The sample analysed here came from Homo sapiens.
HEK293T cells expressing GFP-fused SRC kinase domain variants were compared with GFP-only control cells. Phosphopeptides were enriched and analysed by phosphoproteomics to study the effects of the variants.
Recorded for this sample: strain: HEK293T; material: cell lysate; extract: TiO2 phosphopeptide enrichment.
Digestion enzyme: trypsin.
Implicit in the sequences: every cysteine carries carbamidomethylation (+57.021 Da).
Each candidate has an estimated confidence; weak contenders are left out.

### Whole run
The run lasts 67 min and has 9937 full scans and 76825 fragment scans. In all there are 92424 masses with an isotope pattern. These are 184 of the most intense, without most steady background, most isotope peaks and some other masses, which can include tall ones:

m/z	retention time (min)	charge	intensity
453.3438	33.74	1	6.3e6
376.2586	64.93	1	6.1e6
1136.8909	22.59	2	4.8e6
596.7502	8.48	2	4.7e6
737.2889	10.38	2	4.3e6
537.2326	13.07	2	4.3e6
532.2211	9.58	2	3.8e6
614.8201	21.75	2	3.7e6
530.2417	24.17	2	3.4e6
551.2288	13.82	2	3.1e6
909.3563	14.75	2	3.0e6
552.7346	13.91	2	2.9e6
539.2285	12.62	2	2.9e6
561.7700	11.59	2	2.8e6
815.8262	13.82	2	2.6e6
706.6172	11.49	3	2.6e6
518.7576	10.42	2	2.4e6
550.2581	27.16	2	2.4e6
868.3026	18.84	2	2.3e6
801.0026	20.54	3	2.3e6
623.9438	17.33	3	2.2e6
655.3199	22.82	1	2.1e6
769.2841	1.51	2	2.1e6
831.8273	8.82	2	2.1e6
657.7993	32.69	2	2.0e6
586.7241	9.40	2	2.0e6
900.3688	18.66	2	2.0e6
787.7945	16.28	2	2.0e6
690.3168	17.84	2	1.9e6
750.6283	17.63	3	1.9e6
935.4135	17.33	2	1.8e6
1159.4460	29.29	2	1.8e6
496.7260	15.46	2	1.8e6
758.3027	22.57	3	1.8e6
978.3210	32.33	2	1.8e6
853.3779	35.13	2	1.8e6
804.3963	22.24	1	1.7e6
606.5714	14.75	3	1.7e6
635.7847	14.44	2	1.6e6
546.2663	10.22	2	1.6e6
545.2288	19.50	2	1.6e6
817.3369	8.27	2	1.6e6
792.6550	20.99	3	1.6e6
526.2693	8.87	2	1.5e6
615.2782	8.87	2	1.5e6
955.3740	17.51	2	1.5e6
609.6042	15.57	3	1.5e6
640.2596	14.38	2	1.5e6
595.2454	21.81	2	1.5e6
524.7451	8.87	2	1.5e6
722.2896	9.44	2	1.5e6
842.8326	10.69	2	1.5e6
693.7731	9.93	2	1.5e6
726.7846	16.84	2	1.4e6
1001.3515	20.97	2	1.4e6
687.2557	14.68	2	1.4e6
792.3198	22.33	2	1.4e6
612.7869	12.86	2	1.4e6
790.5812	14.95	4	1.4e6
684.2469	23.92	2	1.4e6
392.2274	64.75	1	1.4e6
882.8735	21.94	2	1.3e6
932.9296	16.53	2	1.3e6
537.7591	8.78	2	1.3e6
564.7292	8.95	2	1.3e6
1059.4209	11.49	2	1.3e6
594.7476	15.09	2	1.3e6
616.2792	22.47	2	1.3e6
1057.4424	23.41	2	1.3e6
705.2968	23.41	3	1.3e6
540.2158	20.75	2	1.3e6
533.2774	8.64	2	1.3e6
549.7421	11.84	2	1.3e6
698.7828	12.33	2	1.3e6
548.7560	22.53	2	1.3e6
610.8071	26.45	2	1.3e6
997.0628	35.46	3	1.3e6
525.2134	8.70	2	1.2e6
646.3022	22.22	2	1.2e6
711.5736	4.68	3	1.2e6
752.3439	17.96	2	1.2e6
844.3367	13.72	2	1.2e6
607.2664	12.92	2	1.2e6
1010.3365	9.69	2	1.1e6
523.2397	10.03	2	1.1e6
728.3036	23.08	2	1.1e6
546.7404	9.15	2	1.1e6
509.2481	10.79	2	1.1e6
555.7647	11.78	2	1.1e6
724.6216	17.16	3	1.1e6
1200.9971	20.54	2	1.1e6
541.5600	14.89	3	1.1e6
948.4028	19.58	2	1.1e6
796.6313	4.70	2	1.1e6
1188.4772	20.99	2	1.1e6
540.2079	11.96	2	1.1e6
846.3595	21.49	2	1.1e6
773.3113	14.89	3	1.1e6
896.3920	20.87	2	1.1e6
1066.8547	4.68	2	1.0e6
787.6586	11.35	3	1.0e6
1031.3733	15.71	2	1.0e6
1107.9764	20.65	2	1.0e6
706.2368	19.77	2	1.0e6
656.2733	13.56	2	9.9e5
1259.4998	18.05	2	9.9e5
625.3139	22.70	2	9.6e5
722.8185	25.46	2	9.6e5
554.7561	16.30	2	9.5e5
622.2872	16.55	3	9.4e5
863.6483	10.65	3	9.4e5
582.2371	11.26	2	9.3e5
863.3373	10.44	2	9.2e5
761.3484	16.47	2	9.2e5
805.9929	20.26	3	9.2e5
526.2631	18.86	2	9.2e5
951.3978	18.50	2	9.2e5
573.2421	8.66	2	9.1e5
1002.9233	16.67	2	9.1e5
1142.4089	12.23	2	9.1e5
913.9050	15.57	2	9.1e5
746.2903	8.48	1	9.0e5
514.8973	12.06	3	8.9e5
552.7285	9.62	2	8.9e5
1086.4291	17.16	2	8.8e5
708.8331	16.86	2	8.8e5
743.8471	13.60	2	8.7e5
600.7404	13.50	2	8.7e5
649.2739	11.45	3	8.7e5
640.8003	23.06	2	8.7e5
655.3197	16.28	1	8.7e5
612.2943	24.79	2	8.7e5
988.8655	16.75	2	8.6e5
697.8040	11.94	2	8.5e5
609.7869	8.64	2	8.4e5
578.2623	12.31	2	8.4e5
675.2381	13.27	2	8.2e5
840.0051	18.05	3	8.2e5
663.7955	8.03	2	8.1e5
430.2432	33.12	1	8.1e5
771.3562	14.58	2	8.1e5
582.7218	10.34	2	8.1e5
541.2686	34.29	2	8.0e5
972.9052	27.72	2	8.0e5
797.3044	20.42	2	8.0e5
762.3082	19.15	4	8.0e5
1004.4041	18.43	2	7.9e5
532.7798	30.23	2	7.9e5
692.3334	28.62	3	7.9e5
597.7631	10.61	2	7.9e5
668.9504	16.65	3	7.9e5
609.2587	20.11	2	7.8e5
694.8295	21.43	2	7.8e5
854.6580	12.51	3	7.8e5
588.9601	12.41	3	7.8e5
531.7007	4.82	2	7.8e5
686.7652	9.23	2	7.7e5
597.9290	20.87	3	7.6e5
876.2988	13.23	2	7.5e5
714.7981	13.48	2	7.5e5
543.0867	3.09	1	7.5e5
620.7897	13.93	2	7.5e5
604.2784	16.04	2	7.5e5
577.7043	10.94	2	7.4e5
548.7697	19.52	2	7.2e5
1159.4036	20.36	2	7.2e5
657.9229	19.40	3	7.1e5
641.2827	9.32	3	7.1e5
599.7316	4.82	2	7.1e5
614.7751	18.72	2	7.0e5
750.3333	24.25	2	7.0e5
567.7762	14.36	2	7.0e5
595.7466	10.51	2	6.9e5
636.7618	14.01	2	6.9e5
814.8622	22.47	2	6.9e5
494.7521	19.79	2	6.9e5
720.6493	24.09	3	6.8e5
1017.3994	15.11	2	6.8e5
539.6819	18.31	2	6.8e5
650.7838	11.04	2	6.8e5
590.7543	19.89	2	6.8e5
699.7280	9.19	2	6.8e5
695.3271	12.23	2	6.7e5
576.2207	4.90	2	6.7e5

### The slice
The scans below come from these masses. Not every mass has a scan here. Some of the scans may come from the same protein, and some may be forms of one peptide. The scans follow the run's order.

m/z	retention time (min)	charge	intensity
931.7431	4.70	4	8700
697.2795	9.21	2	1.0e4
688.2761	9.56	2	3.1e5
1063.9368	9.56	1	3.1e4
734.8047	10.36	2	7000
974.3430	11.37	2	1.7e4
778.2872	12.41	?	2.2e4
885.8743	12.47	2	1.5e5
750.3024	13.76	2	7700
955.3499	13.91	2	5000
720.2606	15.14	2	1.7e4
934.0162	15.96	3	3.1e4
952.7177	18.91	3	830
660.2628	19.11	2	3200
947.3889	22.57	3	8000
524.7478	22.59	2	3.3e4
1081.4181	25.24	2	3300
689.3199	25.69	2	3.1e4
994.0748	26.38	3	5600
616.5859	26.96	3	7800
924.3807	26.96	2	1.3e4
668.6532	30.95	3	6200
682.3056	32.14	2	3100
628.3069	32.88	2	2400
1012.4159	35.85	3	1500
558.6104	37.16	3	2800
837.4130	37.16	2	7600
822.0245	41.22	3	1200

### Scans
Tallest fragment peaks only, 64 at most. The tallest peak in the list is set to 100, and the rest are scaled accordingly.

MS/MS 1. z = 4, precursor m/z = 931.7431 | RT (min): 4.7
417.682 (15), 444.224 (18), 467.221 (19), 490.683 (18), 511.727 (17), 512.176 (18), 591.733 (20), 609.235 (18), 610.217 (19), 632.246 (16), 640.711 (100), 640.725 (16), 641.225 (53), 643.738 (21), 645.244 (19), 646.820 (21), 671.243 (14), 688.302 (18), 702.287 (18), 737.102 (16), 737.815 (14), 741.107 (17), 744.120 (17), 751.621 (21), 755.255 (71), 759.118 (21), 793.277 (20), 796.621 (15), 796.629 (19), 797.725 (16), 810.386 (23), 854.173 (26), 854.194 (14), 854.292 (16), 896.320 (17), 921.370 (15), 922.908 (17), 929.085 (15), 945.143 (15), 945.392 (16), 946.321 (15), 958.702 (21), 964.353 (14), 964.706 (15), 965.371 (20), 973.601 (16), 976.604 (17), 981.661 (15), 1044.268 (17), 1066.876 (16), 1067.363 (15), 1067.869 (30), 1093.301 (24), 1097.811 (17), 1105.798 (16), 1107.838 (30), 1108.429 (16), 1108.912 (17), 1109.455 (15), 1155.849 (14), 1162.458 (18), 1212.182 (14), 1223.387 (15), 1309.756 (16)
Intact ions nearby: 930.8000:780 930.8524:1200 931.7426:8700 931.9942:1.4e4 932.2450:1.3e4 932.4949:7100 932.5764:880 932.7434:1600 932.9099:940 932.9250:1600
Fragment assignments: none made
ID: no confident match

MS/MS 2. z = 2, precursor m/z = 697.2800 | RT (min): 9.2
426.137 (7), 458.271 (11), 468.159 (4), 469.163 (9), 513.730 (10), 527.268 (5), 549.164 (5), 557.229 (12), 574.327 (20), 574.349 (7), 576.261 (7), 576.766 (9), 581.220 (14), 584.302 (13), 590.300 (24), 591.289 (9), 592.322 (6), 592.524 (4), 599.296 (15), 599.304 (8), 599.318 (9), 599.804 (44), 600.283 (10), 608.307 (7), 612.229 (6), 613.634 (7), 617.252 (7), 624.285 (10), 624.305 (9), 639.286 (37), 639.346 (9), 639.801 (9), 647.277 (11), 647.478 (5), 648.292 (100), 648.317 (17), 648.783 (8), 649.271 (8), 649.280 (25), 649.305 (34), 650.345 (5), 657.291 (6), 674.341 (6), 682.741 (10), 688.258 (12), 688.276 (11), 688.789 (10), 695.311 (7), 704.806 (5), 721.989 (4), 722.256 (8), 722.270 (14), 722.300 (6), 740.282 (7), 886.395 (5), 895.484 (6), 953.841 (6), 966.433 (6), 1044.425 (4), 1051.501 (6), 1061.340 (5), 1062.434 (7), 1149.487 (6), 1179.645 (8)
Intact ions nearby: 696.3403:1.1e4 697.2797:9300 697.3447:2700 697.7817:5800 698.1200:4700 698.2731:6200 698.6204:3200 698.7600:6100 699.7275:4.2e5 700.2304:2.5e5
Fragment assignments:
574.33	y6
468.16	b4
1061.34	b10
576.26	y11-H3PO4 2+
722.26	b7-H3PO4
1062.43	b11-H3PO4
1149.49	b12-H3PO4
648.29	parent-H3PO4 2+
688.28	parent-H2O 2+
576.77	y11-H3PO4 2+ isotope
ID: GSS[Phospho]RQGS[Phospho]PGSVSK (confidence 65%); else GS[Phospho]SRQGS[Phospho]PGSVSK (confidence 25%)
Localization is not certain.
Protein: Insulin-like growth factor 2 mRNA-binding protein 3 (IGF2BP3, O00425)

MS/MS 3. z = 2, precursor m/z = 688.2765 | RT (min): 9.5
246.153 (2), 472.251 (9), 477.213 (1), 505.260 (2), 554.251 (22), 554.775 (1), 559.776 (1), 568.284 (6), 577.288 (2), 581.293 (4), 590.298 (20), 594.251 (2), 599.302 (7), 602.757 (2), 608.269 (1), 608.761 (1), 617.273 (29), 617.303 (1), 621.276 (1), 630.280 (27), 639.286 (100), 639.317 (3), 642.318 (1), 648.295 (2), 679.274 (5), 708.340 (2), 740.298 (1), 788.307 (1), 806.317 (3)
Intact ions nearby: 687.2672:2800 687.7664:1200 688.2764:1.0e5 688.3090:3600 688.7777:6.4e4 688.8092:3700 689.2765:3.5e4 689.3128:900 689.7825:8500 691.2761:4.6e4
Fragment assignments:
246.15	y2 +AR
472.25	y4 +PE
740.30	y6 +TS[Phospho]
477.21	y8 2+ +GR
554.25	y10 2+ +PG
642.32	y6-H3PO4
505.26	y10-H3PO4 2+
639.32	b7-H3PO4
806.32	b8-H3PO4
639.29	parent-H3PO4 2+
679.27	parent-H2O 2+
ID: TS[Phospho]PGGRTS[Phospho]PEAR (confidence 90%)
Protein: Protein bicaudal D homolog 2 (BICD2, Q8TD16)

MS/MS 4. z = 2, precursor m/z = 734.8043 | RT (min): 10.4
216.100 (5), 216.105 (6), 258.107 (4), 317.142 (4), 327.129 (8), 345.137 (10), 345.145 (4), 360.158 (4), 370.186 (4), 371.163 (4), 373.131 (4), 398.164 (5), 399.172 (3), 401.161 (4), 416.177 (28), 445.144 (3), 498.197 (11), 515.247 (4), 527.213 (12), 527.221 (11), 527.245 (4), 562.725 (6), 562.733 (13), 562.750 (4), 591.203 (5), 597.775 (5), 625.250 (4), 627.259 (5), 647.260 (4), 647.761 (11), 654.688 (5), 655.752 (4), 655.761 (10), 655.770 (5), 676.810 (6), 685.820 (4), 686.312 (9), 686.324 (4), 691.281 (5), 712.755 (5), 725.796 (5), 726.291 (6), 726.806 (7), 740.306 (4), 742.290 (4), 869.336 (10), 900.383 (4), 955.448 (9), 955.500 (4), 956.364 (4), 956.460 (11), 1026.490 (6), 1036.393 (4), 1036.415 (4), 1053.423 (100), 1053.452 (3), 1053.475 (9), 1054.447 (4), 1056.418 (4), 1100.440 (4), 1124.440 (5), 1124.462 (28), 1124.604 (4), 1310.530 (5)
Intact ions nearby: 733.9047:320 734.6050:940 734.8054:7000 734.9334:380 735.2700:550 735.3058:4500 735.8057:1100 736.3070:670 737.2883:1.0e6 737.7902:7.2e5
Fragment assignments:
498.20	y4
740.31	y6 +NQ
869.34	y7 +E
956.36	y8 +S
1053.42	y9 +P
527.21	y9 2+
1124.46	y10 +A
562.73	y10 2+
627.26	y11 2+ +E
1310.53	y12 +G
655.77	y12 2+
691.28	y13 2+ +A
216.10	b3 +SAG
345.14	b4 +E
416.18	b5 +A
955.45	y9-H3PO4
1036.39	y9-NH3
1026.49	y10-H3PO4
647.26	y12-NH3 2+
327.13	b4-H2O
398.16	b5-H2O
317.14	a4
685.82	parent-H3PO4 2+
725.80	parent-H2O 2+
726.29	parent-NH3 2+
258.11	internal AGE
686.32	parent-H3PO4 2+ isotope
ID: SAGEAPSENQS[Phospho]PSK (confidence 65%); else SAGEAPSENQSPS[Phospho]K (confidence 30%)
Localization is not certain.
Protein: PWWP domain-containing protein 2A (PWWP2A, Q96N64)

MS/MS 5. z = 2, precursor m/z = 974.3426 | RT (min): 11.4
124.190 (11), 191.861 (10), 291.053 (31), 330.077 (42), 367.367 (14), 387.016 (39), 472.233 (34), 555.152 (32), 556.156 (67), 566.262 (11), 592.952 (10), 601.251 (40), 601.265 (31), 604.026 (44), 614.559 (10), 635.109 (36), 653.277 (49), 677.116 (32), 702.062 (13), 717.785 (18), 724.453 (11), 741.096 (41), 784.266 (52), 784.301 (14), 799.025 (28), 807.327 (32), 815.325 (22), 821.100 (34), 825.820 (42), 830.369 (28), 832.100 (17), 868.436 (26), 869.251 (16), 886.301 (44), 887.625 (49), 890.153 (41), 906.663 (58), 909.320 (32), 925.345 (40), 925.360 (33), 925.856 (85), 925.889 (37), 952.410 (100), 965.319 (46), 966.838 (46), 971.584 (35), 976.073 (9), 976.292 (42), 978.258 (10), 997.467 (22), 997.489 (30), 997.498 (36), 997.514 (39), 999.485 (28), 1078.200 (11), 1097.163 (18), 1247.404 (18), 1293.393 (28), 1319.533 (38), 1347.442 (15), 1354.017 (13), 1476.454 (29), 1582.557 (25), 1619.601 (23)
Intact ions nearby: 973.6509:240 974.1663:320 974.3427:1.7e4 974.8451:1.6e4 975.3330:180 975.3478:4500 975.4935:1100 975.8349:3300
Fragment assignments:
1347.44	y11
1476.45	y12 +E
601.25	b6
869.25	y7-H2O
925.35	parent-H3PO4 2+
965.32	parent-H2O 2+
ID: NNTAAETEDDES[Phospho]DGEDR (confidence 50%); else NNTAAET[Phospho]EDDESDGEDR (confidence 10%)
Localization is not certain.
Protein: Nipped-B-like protein (NIPBL, Q6KC79), if the peptide is right

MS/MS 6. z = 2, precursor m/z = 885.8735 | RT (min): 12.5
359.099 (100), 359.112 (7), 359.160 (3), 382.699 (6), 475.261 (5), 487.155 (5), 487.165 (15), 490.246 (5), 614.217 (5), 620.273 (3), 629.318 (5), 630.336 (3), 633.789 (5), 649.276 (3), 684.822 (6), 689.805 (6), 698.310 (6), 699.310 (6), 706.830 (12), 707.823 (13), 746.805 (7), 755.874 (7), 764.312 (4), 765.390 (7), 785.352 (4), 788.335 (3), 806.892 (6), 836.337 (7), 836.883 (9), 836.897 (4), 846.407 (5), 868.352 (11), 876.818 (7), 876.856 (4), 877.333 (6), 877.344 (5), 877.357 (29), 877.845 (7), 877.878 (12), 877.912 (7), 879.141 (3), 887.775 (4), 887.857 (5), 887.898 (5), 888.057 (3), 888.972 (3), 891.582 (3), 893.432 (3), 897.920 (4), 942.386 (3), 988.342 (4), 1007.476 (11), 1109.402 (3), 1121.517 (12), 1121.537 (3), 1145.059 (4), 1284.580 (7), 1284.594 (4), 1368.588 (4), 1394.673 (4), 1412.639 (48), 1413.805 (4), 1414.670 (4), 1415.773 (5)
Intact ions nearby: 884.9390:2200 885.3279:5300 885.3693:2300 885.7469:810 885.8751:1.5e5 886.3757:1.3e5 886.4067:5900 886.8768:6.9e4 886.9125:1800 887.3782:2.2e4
Fragment assignments: none made
ID: unknown

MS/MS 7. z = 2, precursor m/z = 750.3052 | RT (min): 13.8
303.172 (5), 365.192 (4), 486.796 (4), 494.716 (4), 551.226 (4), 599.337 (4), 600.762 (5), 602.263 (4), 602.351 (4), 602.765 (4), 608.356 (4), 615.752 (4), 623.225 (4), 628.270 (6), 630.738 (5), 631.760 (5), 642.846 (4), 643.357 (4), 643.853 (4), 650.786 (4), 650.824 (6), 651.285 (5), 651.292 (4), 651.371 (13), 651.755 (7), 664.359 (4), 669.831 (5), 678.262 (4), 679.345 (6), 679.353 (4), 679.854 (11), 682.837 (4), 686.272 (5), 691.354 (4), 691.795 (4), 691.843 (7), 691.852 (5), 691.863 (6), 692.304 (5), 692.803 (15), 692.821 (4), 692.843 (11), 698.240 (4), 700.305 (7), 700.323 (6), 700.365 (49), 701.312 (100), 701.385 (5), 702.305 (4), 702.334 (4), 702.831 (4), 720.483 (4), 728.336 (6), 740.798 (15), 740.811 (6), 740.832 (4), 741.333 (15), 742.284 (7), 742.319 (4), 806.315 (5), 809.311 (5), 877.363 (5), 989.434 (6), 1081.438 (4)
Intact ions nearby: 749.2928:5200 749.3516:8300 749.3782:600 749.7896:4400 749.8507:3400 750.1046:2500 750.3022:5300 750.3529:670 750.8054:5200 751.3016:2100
Fragment assignments:
303.17	y2 +RQ
806.32	y6
809.31	b7
494.72	y8-H3PO4 2+
602.26	y10-H3PO4 2+
650.79	y11-H3PO4 2+
628.27	b11-H3PO4 2+
701.31	parent-H3PO4 2+
602.77	y10-H3PO4 2+ isotope
651.29	y11-H3PO4 2+ isotope
651.29	y11-H3PO4 2+ isotope
ID: TPSQLS[Phospho]DNNCRQ (confidence 95%)
Protein: Vacuolar protein sorting-associated protein 26B (VPS26B, Q4G0F5)

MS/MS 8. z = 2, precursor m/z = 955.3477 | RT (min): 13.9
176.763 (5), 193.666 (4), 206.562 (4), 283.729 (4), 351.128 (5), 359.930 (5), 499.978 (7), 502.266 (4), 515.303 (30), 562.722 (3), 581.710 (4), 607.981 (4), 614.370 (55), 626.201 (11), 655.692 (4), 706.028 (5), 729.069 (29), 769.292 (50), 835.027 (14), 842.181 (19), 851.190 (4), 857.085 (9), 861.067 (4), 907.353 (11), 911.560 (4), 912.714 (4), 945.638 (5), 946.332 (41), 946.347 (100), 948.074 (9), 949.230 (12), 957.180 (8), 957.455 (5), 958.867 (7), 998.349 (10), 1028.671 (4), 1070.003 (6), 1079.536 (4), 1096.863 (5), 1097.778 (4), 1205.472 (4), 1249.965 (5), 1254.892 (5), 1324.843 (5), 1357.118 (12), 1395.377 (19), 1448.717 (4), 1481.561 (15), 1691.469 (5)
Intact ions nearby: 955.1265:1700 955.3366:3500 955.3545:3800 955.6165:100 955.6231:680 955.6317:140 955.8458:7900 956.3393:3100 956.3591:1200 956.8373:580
Fragment assignments:
515.30	y4
614.37	y5 +V
769.29	y12 2+
1395.38	b11
946.35	parent-H2O 2+
ID: ENESS[Phospho]DS[Phospho]EEEVSRPR (confidence 30%); else ENES[Phospho]S[Phospho]DSEEEVSRPR (confidence 15%); else ENES[Phospho]SDS[Phospho]EEEVSRPR (confidence 10%)
Localization is not certain.
Protein: Nipped-B-like protein (NIPBL, Q6KC79), if the peptide is right

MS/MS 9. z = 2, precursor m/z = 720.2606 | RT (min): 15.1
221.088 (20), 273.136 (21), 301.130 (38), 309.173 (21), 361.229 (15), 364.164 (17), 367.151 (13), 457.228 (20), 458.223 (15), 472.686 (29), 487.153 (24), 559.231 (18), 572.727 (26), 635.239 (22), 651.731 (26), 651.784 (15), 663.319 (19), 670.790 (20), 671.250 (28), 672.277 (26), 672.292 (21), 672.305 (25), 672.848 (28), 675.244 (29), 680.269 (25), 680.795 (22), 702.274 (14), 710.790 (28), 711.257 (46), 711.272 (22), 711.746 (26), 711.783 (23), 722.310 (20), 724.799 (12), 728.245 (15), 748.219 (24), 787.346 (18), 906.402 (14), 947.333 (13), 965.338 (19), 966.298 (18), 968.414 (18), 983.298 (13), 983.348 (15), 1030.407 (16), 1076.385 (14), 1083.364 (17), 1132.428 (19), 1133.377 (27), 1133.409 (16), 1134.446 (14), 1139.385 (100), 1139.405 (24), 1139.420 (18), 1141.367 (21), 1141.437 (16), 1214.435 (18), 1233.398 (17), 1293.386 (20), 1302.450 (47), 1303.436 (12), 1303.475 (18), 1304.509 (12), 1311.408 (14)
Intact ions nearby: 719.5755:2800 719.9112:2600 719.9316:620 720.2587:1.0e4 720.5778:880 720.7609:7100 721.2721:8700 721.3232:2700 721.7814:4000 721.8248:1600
Fragment assignments:
364.16	y3 +GCK
983.30	y7
1139.39	y9 +GV
1302.45	y10 +Y
651.73	y10 2+
301.13	b2 +HY
1133.38	b9
1293.39	b10 +C
273.14	a2
711.26	parent-H2O 2+
711.75	parent-NH3 2+
ID: HYGVY[Phospho]SCEGCK (confidence 99%)
Protein: Retinoic acid receptor RXR-beta (RXRB, P28702) (or a close relative)

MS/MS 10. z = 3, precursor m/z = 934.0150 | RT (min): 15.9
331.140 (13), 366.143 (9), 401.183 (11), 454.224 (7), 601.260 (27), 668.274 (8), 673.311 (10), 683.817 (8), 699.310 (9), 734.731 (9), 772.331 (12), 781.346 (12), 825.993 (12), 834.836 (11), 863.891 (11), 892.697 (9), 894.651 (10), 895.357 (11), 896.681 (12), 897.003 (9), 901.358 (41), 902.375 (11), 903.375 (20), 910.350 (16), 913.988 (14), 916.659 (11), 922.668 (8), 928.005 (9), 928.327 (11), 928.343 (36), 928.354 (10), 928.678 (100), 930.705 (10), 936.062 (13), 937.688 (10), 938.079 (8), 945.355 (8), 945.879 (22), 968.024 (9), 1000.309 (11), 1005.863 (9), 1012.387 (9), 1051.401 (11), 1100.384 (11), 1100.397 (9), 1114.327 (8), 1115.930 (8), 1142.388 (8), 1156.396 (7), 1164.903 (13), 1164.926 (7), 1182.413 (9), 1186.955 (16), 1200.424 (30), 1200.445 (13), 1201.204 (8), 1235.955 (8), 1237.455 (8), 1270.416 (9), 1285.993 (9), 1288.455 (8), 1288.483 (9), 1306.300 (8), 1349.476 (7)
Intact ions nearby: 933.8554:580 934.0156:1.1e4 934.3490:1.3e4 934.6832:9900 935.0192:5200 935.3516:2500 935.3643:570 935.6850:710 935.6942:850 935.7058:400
Fragment assignments:
945.36	y18 2+
1100.38	y20 2+ +T[Phospho]E
1164.90	y21 2+ +E
1200.42	y22 2+ +A
1235.96	y23 2+ +A
401.18	b4
601.26	b6 +AE
1270.42	b11
673.31	y14-H3PO4 2+
781.35	y16-H3PO4 2+
1051.40	y20-H3PO4 2+
1115.93	y21-H3PO4 2+
1156.40	y21-NH3 2+
1186.96	y23-H3PO4 2+
928.35	b9-H3PO4
901.36	parent-H3PO4 3+
928.01	parent-H2O 3+
928.34	parent-NH3 3+
928.68	parent-NH3 3+ isotope
ID: NNTAAET[Phospho]EDDESDGEDRGGGTS[Phospho]GSLR (confidence 35%); else NNTAAET[Phospho]EDDESDGEDRGGGTSGS[Phospho]LR (confidence 25%); else NNTAAET[Phospho]EDDESDGEDRGGGT[Phospho]SGSLR (confidence 15%); else NNTAAET[Phospho]EDDES[Phospho]DGEDRGGGTSGSLR (confidence 5%)
Localization is not certain.
Protein: Nipped-B-like protein (NIPBL, Q6KC79)

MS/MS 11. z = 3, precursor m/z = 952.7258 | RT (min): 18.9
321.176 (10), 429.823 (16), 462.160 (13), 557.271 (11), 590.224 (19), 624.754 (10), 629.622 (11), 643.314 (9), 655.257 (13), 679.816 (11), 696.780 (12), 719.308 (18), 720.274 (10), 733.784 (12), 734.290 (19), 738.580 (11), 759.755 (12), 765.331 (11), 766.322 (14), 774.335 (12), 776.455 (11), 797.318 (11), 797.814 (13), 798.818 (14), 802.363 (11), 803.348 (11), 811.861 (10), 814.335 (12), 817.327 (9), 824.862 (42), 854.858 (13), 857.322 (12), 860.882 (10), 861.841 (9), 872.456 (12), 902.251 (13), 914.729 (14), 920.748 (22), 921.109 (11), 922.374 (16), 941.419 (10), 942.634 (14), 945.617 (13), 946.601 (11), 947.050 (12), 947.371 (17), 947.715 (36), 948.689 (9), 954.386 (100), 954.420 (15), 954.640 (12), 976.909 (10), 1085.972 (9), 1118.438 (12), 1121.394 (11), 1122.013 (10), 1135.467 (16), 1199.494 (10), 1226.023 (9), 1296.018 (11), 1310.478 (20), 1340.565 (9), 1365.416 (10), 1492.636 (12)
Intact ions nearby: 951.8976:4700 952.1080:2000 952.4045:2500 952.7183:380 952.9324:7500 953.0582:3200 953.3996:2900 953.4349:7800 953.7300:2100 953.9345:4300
Fragment assignments:
321.18	y3 +SSK
1121.39	y10
797.32	y15 2+
861.84	y16 2+ +E
462.16	b4
590.22	b5 +Q
947.05	parent-NH3 3+
797.81	y15 2+ isotope
ID: ENM[Oxidation]AQESSIQEQGVTSNTS[Phospho]DSESSSK (confidence 30%); else ENM[Oxidation]AQESSIQEQGVTSNTSDS[Phospho]ESSSK (confidence 15%); else ENM[Oxidation]AQESSIQEQGVTSNT[Phospho]SDSESSSK (confidence 5%); else ENM[Oxidation]AQESSIQEQGVTSNTSDSES[Phospho]SSK (confidence 5%)
Localization is not certain.
Protein: Isoform 2 of Disks large homolog 3 (DLG3, Q92796-2) (or a close relative), if the peptide is right

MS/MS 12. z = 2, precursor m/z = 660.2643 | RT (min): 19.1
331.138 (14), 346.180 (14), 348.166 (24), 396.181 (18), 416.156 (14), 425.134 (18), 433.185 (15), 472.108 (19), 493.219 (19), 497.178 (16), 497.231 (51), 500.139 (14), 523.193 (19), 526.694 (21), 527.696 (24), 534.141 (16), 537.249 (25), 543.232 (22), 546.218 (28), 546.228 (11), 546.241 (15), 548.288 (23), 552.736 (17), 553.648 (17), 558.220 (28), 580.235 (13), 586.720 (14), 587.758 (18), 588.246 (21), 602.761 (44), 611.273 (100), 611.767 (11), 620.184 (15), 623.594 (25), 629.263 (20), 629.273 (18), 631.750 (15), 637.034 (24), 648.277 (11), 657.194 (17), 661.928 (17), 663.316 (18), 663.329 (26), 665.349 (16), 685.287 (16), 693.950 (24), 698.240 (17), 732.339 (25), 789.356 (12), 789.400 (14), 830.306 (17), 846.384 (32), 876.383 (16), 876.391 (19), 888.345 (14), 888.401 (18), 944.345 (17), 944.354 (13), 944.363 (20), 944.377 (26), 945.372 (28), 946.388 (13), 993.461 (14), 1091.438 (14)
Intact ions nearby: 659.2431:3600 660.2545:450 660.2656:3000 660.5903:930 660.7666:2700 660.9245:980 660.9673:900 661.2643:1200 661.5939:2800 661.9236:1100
Fragment assignments:
346.18	y4
663.32	y7 +PGY
830.31	y8 +S[Phospho]
944.36	y10 +GG
1091.44	y11 +F
546.22	y11 2+
631.75	y13 2+ +GN
433.19	b5
657.19	b7 +GS[Phospho]
732.34	y8-H3PO4
789.36	y9-H3PO4
846.38	y10-H3PO4
993.46	y11-H3PO4
497.23	y11-H3PO4 2+
416.16	b5-NH3
611.27	parent-H3PO4 2+
ID: GGNFGGS[Phospho]PGYGGGR (confidence 99%)
Protein: Heterogeneous nuclear ribonucleoproteins A2/B1 (HNRNPA2B1, P22626)

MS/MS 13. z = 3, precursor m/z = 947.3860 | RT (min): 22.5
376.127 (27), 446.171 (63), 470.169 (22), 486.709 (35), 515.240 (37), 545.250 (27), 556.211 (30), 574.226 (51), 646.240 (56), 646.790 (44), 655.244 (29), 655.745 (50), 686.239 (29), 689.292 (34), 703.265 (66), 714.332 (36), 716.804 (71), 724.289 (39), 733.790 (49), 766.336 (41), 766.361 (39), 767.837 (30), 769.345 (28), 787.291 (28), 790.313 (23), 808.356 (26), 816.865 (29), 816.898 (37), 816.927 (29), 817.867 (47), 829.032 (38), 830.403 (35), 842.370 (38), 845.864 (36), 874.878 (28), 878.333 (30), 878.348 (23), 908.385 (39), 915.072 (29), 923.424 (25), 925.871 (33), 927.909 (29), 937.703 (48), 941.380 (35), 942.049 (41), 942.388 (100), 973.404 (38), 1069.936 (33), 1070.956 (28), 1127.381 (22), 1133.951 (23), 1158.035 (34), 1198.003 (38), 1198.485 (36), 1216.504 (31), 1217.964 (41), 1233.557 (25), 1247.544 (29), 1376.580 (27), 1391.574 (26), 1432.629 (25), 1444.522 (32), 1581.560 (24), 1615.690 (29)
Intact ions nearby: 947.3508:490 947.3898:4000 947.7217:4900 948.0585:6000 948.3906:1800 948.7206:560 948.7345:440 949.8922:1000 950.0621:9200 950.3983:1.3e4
Fragment assignments:
655.24	y12 2+
925.87	y17 2+
1133.95	y21 2+
1198.00	y22 2+ +Q
446.17	b4
574.23	b5 +Q
703.27	b6 +E
790.31	b7 +S
1247.54	b11
1432.63	b13 +QG
646.24	y12-H2O 2+
724.29	y14-H2O 2+
556.21	b5-H2O
686.24	b6-NH3
973.40	b9-NH3
1615.69	b15-NH3
941.38	parent-H2O 3+
ID: ENMAQESSIQEQGVTSNTS[Phospho]DSESSSK (confidence 30%); else ENMAQESSIQEQGVTSNTSDS[Phospho]ESSSK (confidence 10%); else ENMAQESSIQEQGVTSNTSDSES[Phospho]SSK (confidence 10%); else ENMAQESSIQEQGVTS[Phospho]NTSDSESSSK (confidence 10%)
Localization is not certain.
Protein: Isoform 2 of Disks large homolog 3 (DLG3, Q92796-2) (or a close relative), if the peptide is right

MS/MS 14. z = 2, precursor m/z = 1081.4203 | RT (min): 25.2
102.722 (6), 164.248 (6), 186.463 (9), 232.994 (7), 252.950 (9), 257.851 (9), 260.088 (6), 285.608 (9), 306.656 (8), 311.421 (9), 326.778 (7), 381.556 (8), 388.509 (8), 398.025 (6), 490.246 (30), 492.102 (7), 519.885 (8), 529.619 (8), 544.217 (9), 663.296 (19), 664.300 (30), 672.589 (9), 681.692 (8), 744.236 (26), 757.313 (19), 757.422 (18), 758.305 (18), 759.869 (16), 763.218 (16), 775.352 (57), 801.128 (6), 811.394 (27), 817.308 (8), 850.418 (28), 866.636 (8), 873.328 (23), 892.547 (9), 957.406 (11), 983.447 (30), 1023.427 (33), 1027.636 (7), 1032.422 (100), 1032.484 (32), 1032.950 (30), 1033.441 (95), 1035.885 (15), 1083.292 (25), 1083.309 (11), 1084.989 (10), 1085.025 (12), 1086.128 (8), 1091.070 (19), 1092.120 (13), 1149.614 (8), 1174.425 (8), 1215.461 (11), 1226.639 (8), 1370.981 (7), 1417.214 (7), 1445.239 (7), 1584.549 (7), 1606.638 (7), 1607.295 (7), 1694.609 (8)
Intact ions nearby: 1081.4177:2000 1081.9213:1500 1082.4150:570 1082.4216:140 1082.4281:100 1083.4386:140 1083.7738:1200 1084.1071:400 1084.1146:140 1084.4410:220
Fragment assignments:
490.25	y4
758.31	y6 +S[Phospho]T
873.33	y7 +D
663.30	b7
775.35	y7-H3PO4
1215.46	y10-H3PO4
1032.42	parent-H3PO4 2+
ID: KSDSSSASVCS[Phospho]IDS[Phospho]TDDLK (confidence 30%); else KSDSSSASVCS[Phospho]IDST[Phospho]DDLK (confidence 20%); else KSDSSSAS[Phospho]VCSIDS[Phospho]TDDLK (confidence 20%); else KSDSSSAS[Phospho]VCSIDST[Phospho]DDLK (confidence 15%)
Localization is not certain.
Protein: PWWP domain-containing protein 2A (PWWP2A, Q96N64)

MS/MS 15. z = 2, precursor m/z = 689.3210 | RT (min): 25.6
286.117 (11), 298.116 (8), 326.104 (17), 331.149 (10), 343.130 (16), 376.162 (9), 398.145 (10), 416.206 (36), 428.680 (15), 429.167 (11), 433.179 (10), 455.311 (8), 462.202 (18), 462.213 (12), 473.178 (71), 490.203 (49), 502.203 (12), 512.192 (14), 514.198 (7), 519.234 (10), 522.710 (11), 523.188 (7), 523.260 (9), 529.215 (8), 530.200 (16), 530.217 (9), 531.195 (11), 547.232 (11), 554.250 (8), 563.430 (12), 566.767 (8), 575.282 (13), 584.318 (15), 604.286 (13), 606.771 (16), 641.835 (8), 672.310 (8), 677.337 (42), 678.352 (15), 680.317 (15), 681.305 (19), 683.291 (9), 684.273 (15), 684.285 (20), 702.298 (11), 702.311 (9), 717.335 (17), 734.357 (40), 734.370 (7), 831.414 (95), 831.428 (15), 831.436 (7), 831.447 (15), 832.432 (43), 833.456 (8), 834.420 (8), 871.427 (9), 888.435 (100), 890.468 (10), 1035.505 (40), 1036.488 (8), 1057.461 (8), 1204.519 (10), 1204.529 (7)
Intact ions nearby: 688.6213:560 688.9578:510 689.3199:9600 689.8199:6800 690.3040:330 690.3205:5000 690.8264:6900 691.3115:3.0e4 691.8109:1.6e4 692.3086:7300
Fragment assignments:
523.26	y4
677.34	y6 +PG
734.36	y7 +G
831.41	y8 +P
416.21	y8 2+
888.44	y9 +G
1035.51	y10 +F
575.28	y11 2+ +N
343.13	b5
490.20	b6 +F
547.23	b7 +G
717.34	y7-NH3
566.77	y11-NH3 2+
326.10	b5-NH3
473.18	b6-NH3
529.22	b7-H2O
530.20	b7-NH3
683.29	b9-H2O
684.27	b9-NH3
462.21	a6
519.23	a7
680.32	parent-H2O 2+
286.12	internal GGGN
376.16	internal GGNF
ID: GGGGNFGPGPGSNFR (confidence 99%)
Protein: Heterogeneous nuclear ribonucleoproteins A2/B1 (HNRNPA2B1, P22626)

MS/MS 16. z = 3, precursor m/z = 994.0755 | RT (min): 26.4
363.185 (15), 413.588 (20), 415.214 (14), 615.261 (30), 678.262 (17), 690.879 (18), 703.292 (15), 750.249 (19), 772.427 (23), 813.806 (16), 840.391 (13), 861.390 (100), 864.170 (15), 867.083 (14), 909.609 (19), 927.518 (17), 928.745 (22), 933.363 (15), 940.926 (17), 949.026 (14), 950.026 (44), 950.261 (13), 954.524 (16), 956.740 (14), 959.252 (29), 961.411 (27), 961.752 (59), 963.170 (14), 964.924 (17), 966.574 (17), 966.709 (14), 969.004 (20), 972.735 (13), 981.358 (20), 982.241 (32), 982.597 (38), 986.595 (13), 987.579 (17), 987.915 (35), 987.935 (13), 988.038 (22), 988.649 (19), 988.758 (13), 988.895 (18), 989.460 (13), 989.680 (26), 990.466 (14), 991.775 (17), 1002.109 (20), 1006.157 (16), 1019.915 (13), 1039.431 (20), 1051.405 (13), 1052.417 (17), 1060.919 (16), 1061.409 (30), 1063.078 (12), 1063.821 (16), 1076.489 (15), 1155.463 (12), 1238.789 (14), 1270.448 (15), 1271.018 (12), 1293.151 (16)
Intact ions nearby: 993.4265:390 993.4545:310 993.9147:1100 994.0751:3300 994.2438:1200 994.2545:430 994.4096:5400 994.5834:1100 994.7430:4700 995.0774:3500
Fragment assignments:
363.19	y3 +GMR
861.39	y8
989.46	y9 +Q
1076.49	y10 +S
615.26	b6
940.93	y17-H3PO4 2+
840.39	b9-H2O
1051.41	b20-H2O 2+
961.41	parent-H3PO4 3+
961.75	parent-H3PO4 3+ isotope
990.47	y9 isotope
ID: ALEEGDGSVSGSS[Phospho]PRS[Phospho]DISQPASQDGMR (confidence 10%); else ALEEGDGSVSGS[Phospho]S[Phospho]PRSDISQPASQDGMR (confidence 5%); else ALEEGDGS[Phospho]VSGSS[Phospho]PRSDISQPASQDGMR (confidence 5%); else ALEEGDGSVS[Phospho]GSS[Phospho]PRSDISQPASQDGMR (confidence 5%)
Localization is not certain.
Protein: Formin-binding protein 4 (FNBP4, Q8N3X1), if the peptide is right

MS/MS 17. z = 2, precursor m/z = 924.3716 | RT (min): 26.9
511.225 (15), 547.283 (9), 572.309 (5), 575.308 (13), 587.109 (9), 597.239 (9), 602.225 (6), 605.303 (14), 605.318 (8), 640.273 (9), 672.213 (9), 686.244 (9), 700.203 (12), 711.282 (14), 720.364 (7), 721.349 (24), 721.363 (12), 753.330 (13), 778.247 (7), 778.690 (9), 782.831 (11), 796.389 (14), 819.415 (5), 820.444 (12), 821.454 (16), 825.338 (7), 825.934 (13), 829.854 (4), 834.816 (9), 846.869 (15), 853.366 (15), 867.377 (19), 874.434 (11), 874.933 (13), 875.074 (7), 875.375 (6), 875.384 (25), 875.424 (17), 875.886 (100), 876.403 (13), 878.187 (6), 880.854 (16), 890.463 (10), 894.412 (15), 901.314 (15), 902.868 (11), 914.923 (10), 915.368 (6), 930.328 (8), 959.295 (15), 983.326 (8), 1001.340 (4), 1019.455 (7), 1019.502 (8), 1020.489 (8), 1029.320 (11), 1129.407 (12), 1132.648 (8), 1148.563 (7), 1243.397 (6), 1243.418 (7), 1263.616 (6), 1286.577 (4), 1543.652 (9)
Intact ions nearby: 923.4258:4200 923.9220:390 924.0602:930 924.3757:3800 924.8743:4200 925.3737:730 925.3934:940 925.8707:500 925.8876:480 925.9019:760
Fragment assignments:
605.32	y6
720.36	y7 +D
819.42	y8 +V
890.46	y9 +A
1019.50	y10 +E
1148.56	y11 +E
1543.65	y14 +S[Phospho]DL
880.85	y16 2+ +GC
587.11	b5
700.20	b6 +L
1029.32	b9 +EEA
1243.42	b11 +VD
602.23	b6-H3PO4
875.38	parent-H3PO4 2+
915.37	parent-H2O 2+
ID: SGCS[Phospho]DLEEAVDSGADKK (confidence 85%); else S[Phospho]GCSDLEEAVDSGADKK (confidence 15%)
Localization is not certain.
Protein: Golgi-specific brefeldin A-resistance guanine nucleotide exchange factor 1 (GBF1, Q92538)

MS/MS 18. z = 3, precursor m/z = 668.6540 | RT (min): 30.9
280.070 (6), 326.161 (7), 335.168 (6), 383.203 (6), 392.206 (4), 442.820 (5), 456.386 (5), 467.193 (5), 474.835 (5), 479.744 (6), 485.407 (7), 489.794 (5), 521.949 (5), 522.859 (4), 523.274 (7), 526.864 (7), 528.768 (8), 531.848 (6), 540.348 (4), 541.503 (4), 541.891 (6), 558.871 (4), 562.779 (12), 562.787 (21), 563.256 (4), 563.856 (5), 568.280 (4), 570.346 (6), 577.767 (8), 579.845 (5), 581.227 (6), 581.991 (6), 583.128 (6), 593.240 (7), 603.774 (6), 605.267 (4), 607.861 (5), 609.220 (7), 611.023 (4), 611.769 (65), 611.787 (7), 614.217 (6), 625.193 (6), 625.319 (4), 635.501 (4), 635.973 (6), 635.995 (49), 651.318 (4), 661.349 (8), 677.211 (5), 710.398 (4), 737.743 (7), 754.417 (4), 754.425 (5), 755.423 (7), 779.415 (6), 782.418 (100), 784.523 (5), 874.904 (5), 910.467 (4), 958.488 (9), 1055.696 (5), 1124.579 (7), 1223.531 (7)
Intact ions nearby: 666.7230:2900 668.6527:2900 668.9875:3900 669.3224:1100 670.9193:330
Fragment assignments:
661.35	y7
958.49	y10 +PEA
479.74	y10 2+
611.77	y12 2+ +PS[Phospho]
568.28	b5
335.17	b6 2+ +T
782.42	b7 +L
562.79	y12-H3PO4 2+
651.32	b6-H2O
326.16	b6-H2O 2+
523.27	b10-H3PO4 2+
563.26	b10-H2O 2+
754.42	a7
636.00	parent-H3PO4 3+
677.21	internal PS[Phospho]PEAD
ID: DRAPQTLPS[Phospho]PEADALAGSK (confidence 90%)
Protein: Homeobox protein Hox-C9 (HOXC9, P31274)

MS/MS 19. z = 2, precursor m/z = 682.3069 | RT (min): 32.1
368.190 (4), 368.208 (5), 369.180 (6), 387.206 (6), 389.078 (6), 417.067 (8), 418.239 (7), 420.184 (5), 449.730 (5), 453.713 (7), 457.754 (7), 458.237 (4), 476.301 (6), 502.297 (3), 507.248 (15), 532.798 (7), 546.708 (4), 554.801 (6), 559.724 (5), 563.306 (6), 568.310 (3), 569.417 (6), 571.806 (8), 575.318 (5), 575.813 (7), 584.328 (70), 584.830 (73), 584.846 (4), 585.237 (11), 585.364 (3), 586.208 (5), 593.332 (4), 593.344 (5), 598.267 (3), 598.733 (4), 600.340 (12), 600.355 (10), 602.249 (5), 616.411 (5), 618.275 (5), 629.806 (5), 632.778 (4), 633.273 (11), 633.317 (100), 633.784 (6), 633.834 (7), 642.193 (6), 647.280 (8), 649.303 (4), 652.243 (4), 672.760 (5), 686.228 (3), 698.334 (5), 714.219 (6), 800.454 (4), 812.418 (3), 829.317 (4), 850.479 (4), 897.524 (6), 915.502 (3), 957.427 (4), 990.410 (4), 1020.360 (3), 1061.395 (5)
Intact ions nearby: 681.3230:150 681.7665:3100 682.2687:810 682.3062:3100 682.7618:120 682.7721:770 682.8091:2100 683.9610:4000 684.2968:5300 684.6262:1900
Fragment assignments:
418.24	y3 +DKR
585.24	y4 +S[Phospho]
698.33	y5 +L
449.73	y7 2+ +SL
1061.40	b9
600.34	y5-H3PO4
800.45	y7-H3PO4
457.75	y8-H3PO4 2+
368.19	b4-H3PO4
568.31	b6-H3PO4
633.32	parent-H3PO4 2+
ID: AS[Phospho]INSLLS[Phospho]DKR (confidence 98%)
Protein: Copper-transporting ATPase 1 (ATP7A, Q04656)

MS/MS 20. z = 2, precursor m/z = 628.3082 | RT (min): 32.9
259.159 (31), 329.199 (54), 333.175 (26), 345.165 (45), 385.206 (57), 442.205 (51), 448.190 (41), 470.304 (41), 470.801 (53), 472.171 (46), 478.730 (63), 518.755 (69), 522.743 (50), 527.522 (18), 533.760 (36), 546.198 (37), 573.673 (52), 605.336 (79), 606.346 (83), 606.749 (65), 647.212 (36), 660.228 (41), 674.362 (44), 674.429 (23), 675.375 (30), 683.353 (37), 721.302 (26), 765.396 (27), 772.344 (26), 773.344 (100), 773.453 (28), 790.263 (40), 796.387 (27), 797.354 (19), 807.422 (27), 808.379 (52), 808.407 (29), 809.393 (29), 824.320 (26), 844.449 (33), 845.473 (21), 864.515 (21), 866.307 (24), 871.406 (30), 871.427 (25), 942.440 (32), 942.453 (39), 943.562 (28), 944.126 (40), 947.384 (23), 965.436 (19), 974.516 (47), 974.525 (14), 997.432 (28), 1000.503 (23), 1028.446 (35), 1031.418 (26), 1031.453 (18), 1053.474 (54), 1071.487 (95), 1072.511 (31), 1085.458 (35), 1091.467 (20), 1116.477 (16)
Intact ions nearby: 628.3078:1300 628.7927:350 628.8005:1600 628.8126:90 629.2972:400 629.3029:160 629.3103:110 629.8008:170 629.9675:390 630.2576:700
Fragment assignments:
605.34	y5
772.34	y6 +S[Phospho]
871.41	y7 +V
942.44	y8 +A
1071.49	y9 +E
385.21	b4
674.36	y6-H3PO4
1053.47	y9-H2O
ID: AIEAVS[Phospho]PGLYR (confidence 99%)
Protein: Copper-transporting ATPase 1 (ATP7A, Q04656)

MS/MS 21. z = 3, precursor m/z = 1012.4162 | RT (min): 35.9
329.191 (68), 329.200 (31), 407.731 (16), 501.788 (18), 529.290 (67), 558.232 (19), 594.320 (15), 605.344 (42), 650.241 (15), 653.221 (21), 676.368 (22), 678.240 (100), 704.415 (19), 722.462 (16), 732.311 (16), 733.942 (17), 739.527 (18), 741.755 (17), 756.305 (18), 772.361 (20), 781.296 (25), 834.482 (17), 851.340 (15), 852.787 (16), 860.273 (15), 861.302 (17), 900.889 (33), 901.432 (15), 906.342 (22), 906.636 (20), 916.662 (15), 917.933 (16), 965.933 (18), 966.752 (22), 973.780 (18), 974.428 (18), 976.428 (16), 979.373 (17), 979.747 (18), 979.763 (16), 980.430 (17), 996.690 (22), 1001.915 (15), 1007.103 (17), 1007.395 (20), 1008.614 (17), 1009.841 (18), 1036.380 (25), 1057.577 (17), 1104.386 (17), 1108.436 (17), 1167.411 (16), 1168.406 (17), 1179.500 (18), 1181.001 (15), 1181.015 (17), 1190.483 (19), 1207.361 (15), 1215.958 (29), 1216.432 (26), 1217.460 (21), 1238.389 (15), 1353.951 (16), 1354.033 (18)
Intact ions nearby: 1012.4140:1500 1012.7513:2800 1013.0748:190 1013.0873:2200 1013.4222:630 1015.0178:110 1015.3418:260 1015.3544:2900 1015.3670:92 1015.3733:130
Fragment assignments:
329.19	y3 +PGR
605.34	y5 +YL
704.42	y6 +V
1057.58	y10
529.29	y10 2+
900.89	y17 2+
1179.50	y22 2+
678.24	b6
906.34	b8 +PM
1217.46	b11-H2O
650.24	a6
979.76	parent-H3PO4 3+
ID: TCETGEPMEAESGDTS[Phospho]SEGPAQVYLPGR (confidence 35%); else TCETGEPMEAESGDTSS[Phospho]EGPAQVYLPGR (confidence 35%); else TCETGEPMEAESGDT[Phospho]SSEGPAQVYLPGR (confidence 10%); else TCETGEPMEAES[Phospho]GDTSSEGPAQVYLPGR (confidence 10%)
Localization is not certain.
Protein: Glutamate-rich WD repeat-containing protein 1 (GRWD1, Q9BQ67)

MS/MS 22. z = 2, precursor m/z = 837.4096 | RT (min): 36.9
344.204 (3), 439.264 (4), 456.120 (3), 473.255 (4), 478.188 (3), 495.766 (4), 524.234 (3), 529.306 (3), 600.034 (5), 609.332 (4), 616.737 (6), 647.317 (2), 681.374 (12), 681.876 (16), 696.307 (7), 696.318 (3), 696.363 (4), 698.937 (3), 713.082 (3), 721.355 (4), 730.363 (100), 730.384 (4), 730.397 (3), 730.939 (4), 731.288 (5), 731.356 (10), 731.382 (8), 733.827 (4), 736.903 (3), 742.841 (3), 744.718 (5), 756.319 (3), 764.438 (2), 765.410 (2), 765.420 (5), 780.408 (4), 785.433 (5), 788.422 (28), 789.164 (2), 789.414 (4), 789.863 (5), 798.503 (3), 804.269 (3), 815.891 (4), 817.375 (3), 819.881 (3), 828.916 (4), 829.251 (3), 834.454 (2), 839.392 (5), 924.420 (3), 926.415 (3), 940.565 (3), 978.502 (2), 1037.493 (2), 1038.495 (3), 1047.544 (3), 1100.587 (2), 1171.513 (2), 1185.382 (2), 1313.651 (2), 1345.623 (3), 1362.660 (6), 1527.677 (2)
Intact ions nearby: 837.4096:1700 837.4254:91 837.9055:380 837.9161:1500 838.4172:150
Fragment assignments:
529.31	y4
696.31	y5 +S[Phospho]
924.42	y7 +LD
1037.49	y8 +L
1362.66	y11 +PDI
730.36	y12 2+ +P
524.23	b5
978.50	b9
1345.62	y11-NH3
681.37	y12-H3PO4 2+
721.36	y12-H2O 2+
1047.54	b10-H3PO4
788.42	parent-H3PO4 2+
681.88	y12-H3PO4 2+ isotope
1038.50	y8 isotope
ID: DVPPDILLDS[Phospho]PERK (confidence 99%)
Protein: Nipped-B-like protein (NIPBL, Q6KC79)

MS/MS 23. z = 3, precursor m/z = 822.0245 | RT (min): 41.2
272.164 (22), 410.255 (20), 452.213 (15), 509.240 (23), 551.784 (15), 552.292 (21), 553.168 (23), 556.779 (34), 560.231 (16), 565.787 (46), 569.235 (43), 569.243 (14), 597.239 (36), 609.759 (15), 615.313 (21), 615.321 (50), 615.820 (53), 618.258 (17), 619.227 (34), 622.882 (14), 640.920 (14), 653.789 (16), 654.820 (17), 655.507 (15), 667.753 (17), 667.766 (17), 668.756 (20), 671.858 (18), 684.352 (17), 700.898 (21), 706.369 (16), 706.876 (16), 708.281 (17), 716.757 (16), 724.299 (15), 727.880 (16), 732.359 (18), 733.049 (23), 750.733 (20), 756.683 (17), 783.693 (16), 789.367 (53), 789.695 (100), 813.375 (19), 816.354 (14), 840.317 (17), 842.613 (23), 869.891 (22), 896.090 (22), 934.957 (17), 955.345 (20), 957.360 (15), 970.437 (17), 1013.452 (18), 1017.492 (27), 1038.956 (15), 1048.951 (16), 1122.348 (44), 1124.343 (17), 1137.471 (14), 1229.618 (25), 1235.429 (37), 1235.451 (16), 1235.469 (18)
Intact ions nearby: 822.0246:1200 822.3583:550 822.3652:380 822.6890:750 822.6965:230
Fragment assignments:
597.24	y5
840.32	y7 +NE
955.35	y8 +D
1122.35	y9 +S[Phospho]
1235.43	y10 +L
667.75	y11 2+ +V
724.30	y12 2+ +I
789.37	b7
1017.49	b9 +DI
509.24	b9 2+
565.79	b10 2+ +I
1229.62	b11 +V
615.32	b11 2+
671.86	b12 2+ +L
869.89	b15 2+ +S[Phospho]DN
1013.45	b18 2+ +EAS
708.28	y6-H2O
553.17	y9-NH3 2+
1137.47	y10-H3PO4
569.24	y10-H3PO4 2+
410.26	b4-H2O
556.78	b10-H2O 2+
622.88	b12-H3PO4 2+
706.37	b13-H3PO4 2+
816.35	parent-NH3 3+
615.82	b11 2+ isotope
706.88	b13-H3PO4 2+ isotope
ID: GRLTPS[Phospho]PDIIVLS[Phospho]DNEASS[Phospho]PR (confidence 35%); else GRLT[Phospho]PSPDIIVLS[Phospho]DNEASS[Phospho]PR (confidence 25%); else GRLTPS[Phospho]PDIIVLS[Phospho]DNEAS[Phospho]SPR (confidence 10%); else GRLT[Phospho]PSPDIIVLS[Phospho]DNEAS[Phospho]SPR (confidence 5%)
Localization is not certain.
Protein: Transcriptional repressor p66-beta (GATAD2B, Q8WXI9), if the peptide is right

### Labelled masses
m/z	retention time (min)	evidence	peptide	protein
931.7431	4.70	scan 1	unknown	-
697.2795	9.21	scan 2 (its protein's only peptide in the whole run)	GSS[Phospho]RQGS[Phospho]PGSVSK (site uncertain)	IGF2BP3 (rests on one peptide)
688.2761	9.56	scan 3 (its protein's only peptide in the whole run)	TS[Phospho]PGGRTS[Phospho]PEAR	BICD2 (rests on one peptide)
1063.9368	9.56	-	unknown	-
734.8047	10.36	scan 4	SAGEAPSENQS[Phospho]PSK (site uncertain)	PWWP2A
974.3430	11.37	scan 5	NNTAAETEDDES[Phospho]DGEDR (only a guess)	NIPBL, if the peptide is right
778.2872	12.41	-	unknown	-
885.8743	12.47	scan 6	unknown	-
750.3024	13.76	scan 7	TPSQLS[Phospho]DNNCRQ	VPS26B
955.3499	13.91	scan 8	ENESS[Phospho]DS[Phospho]EEEVSRPR (only a guess)	NIPBL, if the peptide is right
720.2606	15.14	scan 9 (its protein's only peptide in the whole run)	HYGVY[Phospho]SCEGCK	RXRB (or a close relative) (rests on one peptide)
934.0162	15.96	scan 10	NNTAAET[Phospho]EDDESDGEDRGGGTS[Phospho]GSLR (site uncertain)	NIPBL
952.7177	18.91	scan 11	ENM[Oxidation]AQESSIQEQGVTSNTS[Phospho]DSESSSK (only a guess)	DLG3 (or a close relative), if the peptide is right
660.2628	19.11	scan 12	GGNFGGS[Phospho]PGYGGGR	HNRNPA2B1
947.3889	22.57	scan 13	ENMAQESSIQEQGVTSNTS[Phospho]DSESSSK (only a guess)	DLG3 (or a close relative), if the peptide is right
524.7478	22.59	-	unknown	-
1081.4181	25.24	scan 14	KSDSSSASVCS[Phospho]IDS[Phospho]TDDLK (site uncertain)	PWWP2A
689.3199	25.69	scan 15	GGGGNFGPGPGSNFR	HNRNPA2B1
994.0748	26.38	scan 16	ALEEGDGSVSGSS[Phospho]PRS[Phospho]DISQPASQDGMR (only a guess)	FNBP4, if the peptide is right
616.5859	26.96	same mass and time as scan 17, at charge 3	SGCS[Phospho]DLEEAVDSGADKK (site uncertain)	GBF1
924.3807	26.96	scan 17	SGCS[Phospho]DLEEAVDSGADKK (site uncertain)	GBF1
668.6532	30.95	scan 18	DRAPQTLPS[Phospho]PEADALAGSK	HOXC9
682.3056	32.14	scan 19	AS[Phospho]INSLLS[Phospho]DKR	ATP7A
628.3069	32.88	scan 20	AIEAVS[Phospho]PGLYR	ATP7A
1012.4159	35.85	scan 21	TCETGEPMEAESGDTS[Phospho]SEGPAQVYLPGR (site uncertain)	GRWD1
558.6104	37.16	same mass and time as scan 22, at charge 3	DVPPDILLDS[Phospho]PERK	NIPBL
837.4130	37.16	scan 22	DVPPDILLDS[Phospho]PERK	NIPBL
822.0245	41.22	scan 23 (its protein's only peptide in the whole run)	GRLTPS[Phospho]PDIIVLS[Phospho]DNEASS[Phospho]PR (only a guess)	GATAD2B, if the peptide is right (rests on one peptide)

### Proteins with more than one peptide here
- Scans 4 and 14: 2 peptides of PWWP domain-containing protein 2A (PWWP2A, Q96N64). These scans cover residues 515-528 and 574-592 of its 755 residues.
- Scans 10 and 22: 2 peptides of Nipped-B-like protein (NIPBL, Q6KC79). These scans cover residues 309-322 and 2661-2686 of its 2804 residues. Scans 5 and 8 may belong here too.
- Scans 12 and 15: 2 peptides of Heterogeneous nuclear ribonucleoproteins A2/B1 (HNRNPA2B1, P22626). These scans cover residues 214-228 and 253-266 of its 353 residues.
- Scans 19 and 20: 2 peptides of Copper-transporting ATPase 1 (ATP7A, Q04656). These scans cover residues 334-344 and 1462-1472 of its 1500 residues.